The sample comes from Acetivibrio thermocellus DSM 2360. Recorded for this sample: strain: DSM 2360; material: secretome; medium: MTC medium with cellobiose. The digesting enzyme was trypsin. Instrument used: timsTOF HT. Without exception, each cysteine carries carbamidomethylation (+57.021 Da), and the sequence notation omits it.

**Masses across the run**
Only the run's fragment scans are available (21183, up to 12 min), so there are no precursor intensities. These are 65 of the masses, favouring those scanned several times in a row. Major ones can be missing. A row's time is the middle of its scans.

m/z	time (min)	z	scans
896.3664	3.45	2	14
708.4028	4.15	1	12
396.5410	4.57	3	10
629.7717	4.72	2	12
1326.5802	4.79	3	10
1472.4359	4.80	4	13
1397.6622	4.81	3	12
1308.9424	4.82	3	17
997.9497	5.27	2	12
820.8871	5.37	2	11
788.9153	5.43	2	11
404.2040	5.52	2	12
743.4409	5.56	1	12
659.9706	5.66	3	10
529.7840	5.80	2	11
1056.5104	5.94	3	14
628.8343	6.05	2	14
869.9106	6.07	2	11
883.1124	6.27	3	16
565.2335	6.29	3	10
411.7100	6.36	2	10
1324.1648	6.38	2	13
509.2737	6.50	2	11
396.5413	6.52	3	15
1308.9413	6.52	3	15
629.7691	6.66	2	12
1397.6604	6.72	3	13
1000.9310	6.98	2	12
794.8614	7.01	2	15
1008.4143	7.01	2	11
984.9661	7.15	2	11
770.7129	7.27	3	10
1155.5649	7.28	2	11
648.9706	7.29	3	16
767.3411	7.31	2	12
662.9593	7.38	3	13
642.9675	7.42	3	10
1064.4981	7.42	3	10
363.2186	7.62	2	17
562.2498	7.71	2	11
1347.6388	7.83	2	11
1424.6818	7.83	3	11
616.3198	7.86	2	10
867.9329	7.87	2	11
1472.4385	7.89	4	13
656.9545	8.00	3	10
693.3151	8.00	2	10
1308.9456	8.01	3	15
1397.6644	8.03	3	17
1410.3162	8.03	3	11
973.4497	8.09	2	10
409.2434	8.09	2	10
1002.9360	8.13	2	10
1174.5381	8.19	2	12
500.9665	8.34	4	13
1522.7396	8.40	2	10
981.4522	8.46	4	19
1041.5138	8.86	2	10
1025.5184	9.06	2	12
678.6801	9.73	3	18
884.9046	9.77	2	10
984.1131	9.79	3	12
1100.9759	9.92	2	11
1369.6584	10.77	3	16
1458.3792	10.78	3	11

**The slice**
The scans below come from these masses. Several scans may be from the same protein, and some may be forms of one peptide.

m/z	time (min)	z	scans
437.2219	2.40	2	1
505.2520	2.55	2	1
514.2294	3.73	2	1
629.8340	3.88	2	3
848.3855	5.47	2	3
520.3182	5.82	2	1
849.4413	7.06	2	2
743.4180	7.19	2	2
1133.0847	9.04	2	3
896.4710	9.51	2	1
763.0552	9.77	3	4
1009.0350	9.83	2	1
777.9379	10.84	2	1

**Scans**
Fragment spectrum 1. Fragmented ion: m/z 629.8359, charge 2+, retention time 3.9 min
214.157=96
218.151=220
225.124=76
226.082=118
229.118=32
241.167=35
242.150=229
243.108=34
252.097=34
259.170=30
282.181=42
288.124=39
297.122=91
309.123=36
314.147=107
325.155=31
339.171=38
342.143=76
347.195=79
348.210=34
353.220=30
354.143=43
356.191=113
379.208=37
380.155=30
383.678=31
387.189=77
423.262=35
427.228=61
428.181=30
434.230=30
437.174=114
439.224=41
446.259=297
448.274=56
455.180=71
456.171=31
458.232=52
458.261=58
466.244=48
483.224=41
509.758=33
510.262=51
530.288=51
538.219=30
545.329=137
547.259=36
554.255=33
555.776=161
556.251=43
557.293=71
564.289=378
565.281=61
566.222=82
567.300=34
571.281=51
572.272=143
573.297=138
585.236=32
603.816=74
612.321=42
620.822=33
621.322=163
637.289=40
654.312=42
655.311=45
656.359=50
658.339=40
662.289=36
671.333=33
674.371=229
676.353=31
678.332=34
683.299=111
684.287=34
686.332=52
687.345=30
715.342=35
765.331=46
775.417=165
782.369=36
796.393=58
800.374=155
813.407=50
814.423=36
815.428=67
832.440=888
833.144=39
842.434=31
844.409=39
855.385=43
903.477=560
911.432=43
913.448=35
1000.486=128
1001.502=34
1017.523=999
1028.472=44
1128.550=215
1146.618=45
Peptide: unknown

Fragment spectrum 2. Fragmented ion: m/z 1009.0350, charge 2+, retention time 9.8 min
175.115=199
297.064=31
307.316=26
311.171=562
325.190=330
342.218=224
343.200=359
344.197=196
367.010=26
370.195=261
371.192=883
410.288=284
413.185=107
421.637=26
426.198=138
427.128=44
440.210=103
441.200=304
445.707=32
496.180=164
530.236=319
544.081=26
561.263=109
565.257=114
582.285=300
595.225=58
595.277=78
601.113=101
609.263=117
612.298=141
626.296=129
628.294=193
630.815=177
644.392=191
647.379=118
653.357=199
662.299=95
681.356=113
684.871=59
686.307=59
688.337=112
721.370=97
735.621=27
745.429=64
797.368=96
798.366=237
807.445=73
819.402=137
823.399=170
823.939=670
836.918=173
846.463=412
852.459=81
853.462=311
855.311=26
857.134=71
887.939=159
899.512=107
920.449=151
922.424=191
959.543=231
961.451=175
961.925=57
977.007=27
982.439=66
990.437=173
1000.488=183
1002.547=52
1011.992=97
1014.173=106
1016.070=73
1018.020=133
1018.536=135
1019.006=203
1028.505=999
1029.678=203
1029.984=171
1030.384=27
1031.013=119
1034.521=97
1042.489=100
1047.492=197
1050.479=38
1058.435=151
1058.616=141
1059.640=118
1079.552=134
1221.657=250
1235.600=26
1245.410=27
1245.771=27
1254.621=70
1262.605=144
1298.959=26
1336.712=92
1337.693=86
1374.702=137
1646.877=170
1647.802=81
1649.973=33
Peptide: VN[Deamidated]GVPNVDYVLTTQELVR (strong, 85%)
Source protein: Hydrogenase, Fe-only (Cthe_0430, A3DCI9)
Explained peaks:
371.192 → b4
823.939 → y14^2
311.171 → internal VPN
846.463 → y7
343.200 → a4
582.285 → b6
959.543 → y8
653.357 → a7
1646.877 → y14
1058.616 → y9
426.198 → internal PNVD
565.257 → b6-17
681.356 → b7
1336.712 → y11
1254.621 → b12-18
745.429 → y6

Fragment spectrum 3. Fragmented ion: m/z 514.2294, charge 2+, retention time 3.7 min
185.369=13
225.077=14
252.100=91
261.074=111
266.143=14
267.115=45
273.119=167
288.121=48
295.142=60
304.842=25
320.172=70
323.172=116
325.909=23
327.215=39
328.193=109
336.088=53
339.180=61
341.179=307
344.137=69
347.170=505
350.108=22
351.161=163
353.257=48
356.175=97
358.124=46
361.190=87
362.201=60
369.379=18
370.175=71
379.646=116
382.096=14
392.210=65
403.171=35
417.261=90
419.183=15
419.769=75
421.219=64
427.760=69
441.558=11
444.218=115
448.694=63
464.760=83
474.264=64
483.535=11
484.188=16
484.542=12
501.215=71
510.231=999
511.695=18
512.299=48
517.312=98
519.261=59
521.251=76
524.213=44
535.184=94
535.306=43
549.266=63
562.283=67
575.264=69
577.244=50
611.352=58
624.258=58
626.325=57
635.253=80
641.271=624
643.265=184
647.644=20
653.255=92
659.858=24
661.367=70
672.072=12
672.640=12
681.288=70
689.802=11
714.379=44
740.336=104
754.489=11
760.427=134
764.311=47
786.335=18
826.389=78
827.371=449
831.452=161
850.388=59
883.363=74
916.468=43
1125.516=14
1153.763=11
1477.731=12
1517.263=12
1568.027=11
Peptide: EASVMYGDR (very strong, 99%)
Source protein: Hydrogenase, Fe-only (Cthe_0430, A3DCI9)
Explained peaks:
510.231 → y4
641.271 → y5
347.170 → y3
827.371 → y7
273.119 → y2-17
740.336 → y6
681.288 → b6
288.121 → b3

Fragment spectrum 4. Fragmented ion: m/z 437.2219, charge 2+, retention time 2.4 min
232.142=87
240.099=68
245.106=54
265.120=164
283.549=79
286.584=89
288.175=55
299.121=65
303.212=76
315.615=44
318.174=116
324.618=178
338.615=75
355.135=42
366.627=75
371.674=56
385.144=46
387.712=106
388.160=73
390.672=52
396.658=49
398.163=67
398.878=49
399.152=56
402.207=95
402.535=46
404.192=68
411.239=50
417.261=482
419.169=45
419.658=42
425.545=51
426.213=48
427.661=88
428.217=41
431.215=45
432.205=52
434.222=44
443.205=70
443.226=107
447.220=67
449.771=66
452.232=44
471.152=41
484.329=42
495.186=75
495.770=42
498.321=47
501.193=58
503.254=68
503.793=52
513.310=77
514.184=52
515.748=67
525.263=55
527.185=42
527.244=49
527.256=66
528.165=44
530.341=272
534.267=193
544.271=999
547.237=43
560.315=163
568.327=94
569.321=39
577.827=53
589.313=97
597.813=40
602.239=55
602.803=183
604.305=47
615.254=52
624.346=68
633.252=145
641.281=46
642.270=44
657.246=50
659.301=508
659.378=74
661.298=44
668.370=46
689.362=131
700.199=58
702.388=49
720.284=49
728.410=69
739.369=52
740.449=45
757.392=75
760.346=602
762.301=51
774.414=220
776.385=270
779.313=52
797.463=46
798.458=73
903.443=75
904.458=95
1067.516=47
Peptide: ITDPEGNK (very strong, 98%)
Source protein: Phosphoenolpyruvate carboxykinase [GTP] (pckG, A3DJE3)
Explained peaks:
544.271 → y5
760.346 → y7
659.301 → y6
318.174 → y3
447.220 → y4
399.152 → internal DPEG
371.674 → y7-18^2
527.244 → y5-17
641.281 → y6-18
642.270 → y6-17
428.217 → precursor-18^2

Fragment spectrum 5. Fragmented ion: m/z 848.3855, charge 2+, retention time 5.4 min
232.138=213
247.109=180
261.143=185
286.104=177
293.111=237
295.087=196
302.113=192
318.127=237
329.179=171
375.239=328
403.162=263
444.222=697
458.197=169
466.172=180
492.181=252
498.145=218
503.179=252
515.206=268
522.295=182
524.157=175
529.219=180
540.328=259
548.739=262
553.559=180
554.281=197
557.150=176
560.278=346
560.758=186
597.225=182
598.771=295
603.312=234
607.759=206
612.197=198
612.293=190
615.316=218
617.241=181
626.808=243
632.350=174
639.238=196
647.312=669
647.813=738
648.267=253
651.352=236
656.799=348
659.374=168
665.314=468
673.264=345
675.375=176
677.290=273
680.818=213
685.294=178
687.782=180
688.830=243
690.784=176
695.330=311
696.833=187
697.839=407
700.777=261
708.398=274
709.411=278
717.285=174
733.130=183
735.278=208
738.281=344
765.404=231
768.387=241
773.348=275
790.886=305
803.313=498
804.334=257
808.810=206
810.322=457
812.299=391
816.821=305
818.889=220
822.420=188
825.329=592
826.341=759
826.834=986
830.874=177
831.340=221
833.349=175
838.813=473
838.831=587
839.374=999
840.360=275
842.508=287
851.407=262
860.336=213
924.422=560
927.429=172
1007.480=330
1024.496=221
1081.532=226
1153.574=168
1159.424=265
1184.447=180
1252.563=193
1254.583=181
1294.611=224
Peptide: DWTPDSGTLAAHPN[Deamidated]GR (very weak, 30%)
Source protein: Phosphoenolpyruvate carboxykinase [GTP] (pckG, A3DJE3), if the peptide is right
Explained peaks:
839.374 → precursor-18^2
647.813 → y13^2 M+1
444.222 → y4
647.312 → y13^2
697.839 → y14^2
790.886 → y15^2
403.162 → b3
688.830 → y14-18^2
1081.532 → y11
232.138 → y2
860.336 → b8
1252.563 → b12
302.113 → b2
597.225 → b5-18

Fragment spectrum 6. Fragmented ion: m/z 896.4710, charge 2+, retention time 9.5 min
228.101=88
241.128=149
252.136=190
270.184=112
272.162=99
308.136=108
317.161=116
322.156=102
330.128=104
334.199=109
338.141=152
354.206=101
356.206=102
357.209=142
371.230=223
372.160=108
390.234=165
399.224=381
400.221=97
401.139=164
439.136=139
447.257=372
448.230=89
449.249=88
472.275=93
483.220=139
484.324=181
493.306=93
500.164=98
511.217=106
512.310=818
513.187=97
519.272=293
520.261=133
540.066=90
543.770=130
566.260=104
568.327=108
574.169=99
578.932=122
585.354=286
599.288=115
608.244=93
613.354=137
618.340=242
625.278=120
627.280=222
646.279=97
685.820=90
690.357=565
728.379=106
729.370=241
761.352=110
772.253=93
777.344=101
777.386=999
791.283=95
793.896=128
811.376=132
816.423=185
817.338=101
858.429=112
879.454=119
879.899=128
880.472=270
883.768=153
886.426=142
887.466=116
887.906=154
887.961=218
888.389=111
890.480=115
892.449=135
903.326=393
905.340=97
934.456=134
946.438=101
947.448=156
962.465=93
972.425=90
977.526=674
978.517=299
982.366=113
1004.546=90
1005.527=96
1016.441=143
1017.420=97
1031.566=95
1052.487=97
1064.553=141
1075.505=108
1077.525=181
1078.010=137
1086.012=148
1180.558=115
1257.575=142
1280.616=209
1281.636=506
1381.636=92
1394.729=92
Peptide: IGVELTDSPYVVVNMR (very strong, 99%)
Source protein: Phosphoenolpyruvate carboxykinase [GTP] (pckG, A3DJE3)
Explained peaks:
512.310 → b5
977.526 → y8
399.224 → b4
519.272 → y4
880.472 → y7
618.340 → y5
371.230 → a4
887.961 → precursor-17^2
1280.616 → y11
1064.553 → y9
613.354 → b6
887.466 → precursor-18^2
270.184 → b3
728.379 → b7

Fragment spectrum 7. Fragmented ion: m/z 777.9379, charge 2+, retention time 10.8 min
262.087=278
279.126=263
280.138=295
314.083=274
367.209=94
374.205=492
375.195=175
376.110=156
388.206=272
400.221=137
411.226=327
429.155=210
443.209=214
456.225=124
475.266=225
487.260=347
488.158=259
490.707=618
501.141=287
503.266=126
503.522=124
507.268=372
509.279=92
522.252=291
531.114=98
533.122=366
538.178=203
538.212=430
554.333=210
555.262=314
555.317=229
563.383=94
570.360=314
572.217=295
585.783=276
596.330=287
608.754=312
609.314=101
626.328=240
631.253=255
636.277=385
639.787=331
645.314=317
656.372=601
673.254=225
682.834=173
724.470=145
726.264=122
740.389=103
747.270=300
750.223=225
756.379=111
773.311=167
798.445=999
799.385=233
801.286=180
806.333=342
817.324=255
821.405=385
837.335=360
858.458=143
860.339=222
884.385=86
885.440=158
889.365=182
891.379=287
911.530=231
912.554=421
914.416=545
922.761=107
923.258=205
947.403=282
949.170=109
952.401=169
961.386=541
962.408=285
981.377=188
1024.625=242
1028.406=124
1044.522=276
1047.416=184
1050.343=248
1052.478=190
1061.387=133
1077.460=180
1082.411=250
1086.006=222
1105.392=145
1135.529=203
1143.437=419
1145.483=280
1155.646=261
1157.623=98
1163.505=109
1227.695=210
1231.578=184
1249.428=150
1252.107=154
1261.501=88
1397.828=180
Peptide: TNLAMLIPTIPGWK (strong, 90%)
Source protein: Phosphoenolpyruvate carboxykinase [GTP] (pckG, A3DJE3)
Explained peaks:
798.445 → y7
487.260 → y4
1155.646 → y10
1024.625 → y9
626.328 → b6-18
911.530 → y8
400.221 → b4
740.389 → b7-17

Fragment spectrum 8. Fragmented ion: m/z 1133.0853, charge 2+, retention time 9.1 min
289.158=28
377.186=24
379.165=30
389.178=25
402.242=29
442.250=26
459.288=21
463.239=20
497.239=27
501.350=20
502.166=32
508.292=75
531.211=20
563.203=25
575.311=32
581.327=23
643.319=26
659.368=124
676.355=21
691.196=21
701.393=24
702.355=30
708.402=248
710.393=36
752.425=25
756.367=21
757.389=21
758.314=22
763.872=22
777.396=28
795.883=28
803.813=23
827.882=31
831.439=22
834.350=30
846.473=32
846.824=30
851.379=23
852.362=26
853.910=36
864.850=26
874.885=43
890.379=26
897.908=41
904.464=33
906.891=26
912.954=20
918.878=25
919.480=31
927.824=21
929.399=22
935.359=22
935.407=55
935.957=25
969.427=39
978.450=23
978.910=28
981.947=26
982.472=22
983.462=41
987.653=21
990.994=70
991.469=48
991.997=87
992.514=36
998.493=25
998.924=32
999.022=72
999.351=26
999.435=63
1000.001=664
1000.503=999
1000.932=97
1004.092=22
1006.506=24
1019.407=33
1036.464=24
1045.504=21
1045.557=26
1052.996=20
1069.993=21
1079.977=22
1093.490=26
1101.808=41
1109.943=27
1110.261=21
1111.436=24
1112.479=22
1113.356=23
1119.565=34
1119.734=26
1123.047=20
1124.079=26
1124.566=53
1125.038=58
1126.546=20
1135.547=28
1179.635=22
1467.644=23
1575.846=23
Peptide: unassigned

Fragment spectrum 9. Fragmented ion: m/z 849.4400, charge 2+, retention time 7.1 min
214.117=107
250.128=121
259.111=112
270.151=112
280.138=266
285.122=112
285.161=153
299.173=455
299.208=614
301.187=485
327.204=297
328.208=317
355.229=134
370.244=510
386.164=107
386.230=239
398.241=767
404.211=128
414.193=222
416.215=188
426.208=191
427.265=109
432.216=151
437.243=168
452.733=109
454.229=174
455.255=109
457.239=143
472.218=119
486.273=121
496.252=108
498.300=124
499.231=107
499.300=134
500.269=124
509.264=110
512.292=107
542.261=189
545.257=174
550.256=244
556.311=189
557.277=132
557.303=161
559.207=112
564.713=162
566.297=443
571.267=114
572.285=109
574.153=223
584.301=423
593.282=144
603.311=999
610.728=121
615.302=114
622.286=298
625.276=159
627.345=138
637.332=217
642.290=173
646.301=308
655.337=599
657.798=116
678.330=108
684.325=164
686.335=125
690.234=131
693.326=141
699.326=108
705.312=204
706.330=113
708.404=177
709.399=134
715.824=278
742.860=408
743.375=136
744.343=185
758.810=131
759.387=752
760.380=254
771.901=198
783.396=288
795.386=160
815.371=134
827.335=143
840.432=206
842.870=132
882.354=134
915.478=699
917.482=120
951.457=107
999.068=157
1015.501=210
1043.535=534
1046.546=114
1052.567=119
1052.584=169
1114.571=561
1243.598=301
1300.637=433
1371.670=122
Peptide: GVGLAGEAGAGVLTEDPGK (very strong, 99%)
Source protein: H+transporting two-sector ATPase C subunit (Cthe_2263, A3DHN6)
Explained peaks:
398.241 → b5
759.387 → y7
915.478 → y9
299.208 → a4
655.337 → b8
1114.571 → y12
1043.535 → y11
370.244 → a5
301.187 → y3
299.173 → internal GLAG
566.297 → b7-18
1300.637 → y14
584.301 → b7
646.301 → y6
1243.598 → y13
327.204 → b4
783.396 → b10
637.332 → b8-18
840.432 → b11
556.311 → a7
416.215 → y4
545.257 → y5
437.243 → b6-18
627.345 → a8
686.335 → y15^2
1371.670 → y15
1052.567 → b13
427.265 → a6
455.255 → b6
214.117 → b3

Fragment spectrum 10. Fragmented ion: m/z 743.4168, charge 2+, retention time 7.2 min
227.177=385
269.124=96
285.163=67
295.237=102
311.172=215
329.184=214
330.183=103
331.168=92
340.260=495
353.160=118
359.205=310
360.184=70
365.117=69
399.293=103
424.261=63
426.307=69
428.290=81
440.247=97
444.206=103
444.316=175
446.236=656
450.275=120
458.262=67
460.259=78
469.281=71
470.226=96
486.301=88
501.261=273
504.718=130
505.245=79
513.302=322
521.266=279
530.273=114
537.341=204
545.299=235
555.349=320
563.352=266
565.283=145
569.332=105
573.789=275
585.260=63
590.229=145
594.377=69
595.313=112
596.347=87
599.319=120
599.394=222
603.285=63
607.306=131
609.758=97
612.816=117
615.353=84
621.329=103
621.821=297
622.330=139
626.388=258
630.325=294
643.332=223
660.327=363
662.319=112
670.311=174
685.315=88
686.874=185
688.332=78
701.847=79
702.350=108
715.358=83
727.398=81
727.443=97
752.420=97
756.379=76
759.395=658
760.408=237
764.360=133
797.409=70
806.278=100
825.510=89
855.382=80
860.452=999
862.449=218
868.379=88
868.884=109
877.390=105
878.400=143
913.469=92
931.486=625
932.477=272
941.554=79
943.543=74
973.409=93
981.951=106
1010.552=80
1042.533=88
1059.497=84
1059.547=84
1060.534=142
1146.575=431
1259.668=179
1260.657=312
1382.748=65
Peptide: LILSQATVDVSPSR (very strong, 99%)
Source protein: D-ribose pyranase (Cthe_0395, A3DCF4)
Explained peaks:
860.452 → y8
759.395 → y7
446.236 → y4
931.486 → y9
340.260 → b3
1146.575 → y11
227.177 → b2
660.327 → y6
555.349 → b5
359.205 → y3
621.821 → y12-17^2
630.325 → y12^2
521.266 → y10-18^2
573.789 → y11^2
626.388 → b6
545.299 → y5
311.172 → internal LSQ-18
329.184 → internal LSQ
537.341 → b5-18
686.874 → y13^2
1259.668 → y12
565.283 → y11-17^2
530.273 → y10^2
621.329 → y12-18^2
727.443 → b7
913.469 → y9-18
1042.533 → y10-17
1059.547 → y10

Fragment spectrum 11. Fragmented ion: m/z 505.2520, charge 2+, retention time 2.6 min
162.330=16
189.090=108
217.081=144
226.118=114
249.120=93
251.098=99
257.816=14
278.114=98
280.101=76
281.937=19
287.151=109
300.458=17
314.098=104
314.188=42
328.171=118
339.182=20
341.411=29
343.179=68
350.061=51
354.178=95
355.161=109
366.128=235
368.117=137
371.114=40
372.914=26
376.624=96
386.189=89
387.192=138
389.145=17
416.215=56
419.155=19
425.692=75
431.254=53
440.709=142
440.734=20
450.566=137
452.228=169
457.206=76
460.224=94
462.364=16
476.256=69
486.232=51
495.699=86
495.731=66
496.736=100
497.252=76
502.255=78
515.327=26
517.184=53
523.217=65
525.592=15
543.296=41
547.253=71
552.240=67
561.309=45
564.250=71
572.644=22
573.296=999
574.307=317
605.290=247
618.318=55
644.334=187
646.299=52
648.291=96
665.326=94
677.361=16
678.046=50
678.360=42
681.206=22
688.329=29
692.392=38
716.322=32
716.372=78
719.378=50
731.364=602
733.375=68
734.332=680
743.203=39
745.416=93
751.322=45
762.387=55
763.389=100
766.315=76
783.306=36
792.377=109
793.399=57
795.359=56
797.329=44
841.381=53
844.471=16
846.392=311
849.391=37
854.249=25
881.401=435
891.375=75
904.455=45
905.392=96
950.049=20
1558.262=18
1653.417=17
Peptide: KFEEATER (strong, 95%)
Source protein: Protein translocase subunit SecD (secD, A3DDV9)
Explained peaks:
734.332 → y6
881.401 → y7
605.290 → b5
387.192 → y3-18
496.736 → precursor-17^2
476.256 → y4
716.322 → y6-18
688.329 → b6-18

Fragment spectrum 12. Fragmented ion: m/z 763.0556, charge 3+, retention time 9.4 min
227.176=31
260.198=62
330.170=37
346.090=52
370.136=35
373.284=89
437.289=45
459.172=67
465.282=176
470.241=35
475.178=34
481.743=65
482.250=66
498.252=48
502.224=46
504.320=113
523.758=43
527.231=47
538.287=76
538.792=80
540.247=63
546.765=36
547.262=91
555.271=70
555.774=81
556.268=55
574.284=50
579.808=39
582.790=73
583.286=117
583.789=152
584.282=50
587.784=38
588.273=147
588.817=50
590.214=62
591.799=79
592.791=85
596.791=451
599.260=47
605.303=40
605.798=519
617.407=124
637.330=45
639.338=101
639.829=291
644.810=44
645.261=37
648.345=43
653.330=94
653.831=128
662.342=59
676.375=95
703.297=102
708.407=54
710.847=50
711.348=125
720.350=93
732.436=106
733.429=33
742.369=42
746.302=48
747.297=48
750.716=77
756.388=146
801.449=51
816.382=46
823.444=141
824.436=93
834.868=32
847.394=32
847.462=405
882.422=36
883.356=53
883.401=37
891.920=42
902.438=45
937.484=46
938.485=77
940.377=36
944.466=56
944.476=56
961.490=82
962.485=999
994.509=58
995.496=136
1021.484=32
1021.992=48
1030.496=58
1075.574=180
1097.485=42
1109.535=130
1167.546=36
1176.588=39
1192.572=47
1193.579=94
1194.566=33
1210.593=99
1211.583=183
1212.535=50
Peptide: unknown

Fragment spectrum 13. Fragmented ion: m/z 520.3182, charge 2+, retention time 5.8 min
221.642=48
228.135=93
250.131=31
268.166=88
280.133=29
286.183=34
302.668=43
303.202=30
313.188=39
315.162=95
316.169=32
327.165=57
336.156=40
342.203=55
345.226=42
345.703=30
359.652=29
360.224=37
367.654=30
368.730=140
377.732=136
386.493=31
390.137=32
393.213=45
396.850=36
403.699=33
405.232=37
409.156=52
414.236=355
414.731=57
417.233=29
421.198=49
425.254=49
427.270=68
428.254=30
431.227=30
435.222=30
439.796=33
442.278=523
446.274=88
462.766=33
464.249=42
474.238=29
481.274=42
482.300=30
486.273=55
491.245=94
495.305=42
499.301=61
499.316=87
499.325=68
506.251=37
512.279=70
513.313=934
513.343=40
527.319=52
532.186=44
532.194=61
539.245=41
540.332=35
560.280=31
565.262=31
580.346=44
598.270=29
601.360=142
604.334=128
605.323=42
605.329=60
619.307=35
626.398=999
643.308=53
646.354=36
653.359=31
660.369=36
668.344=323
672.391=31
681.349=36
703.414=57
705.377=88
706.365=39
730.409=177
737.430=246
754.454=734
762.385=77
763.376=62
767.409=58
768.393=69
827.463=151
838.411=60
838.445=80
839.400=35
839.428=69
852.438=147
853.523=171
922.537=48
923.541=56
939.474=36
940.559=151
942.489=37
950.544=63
Peptide: VSVQIAPAVR (very strong, 99%)
Source protein: Hydrogenase, Fe-only (Cthe_0430, A3DCI9)
Explained peaks:
626.398 → y6
513.313 → y5
754.454 → y7
442.278 → y4
414.236 → b4
737.430 → y7-17
853.523 → y8
940.559 → y9
377.732 → y7^2
228.135 → internal VQ
268.166 → b3-18
427.270 → y8^2
499.325 → a5
923.541 → y9-17
527.319 → b5
425.254 → y4-17
922.537 → y9-18
580.346 → b6-18
345.226 → y3
313.188 → internal QIA
428.254 → internal SVQI

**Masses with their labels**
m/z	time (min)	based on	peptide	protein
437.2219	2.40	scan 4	ITDPEGNK	pckG
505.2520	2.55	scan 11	KFEEATER	secD
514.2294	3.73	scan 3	EASVMYGDR	Hydrogenase, Fe-only (A3DCI9)
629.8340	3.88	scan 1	unlabelled	-
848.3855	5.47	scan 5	DWTPDSGTLAAHPN[Deamidated]GR (only a guess)	pckG, if the peptide is right
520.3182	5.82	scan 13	VSVQIAPAVR	Hydrogenase, Fe-only (A3DCI9)
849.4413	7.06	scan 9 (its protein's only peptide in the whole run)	GVGLAGEAGAGVLTEDPGK	H+transporting two-sector ATPase C subunit (A3DHN6) (rests on one peptide)
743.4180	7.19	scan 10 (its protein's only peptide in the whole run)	LILSQATVDVSPSR	D-ribose pyranase (A3DCF4) (rests on one peptide)
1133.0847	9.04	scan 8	unlabelled	-
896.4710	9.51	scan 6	IGVELTDSPYVVVNMR	pckG
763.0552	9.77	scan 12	unlabelled	-
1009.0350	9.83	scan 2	VN[Deamidated]GVPNVDYVLTTQELVR	Hydrogenase, Fe-only (A3DCI9)
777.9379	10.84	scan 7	TNLAMLIPTIPGWK	pckG

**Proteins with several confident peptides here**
- Scans 2, 3 and 13: 3 peptides of Hydrogenase, Fe-only (Cthe_0430, A3DCI9). These scans cover residues 226-235, 367-384 and 454-462 of its 566 residues.
- Scans 4, 6 and 7: 3 peptides of Phosphoenolpyruvate carboxykinase [GTP] (pckG, A3DJE3). These scans cover residues 135-150, 250-257 and 271-284 of its 605 residues. Scan 5 may belong here too.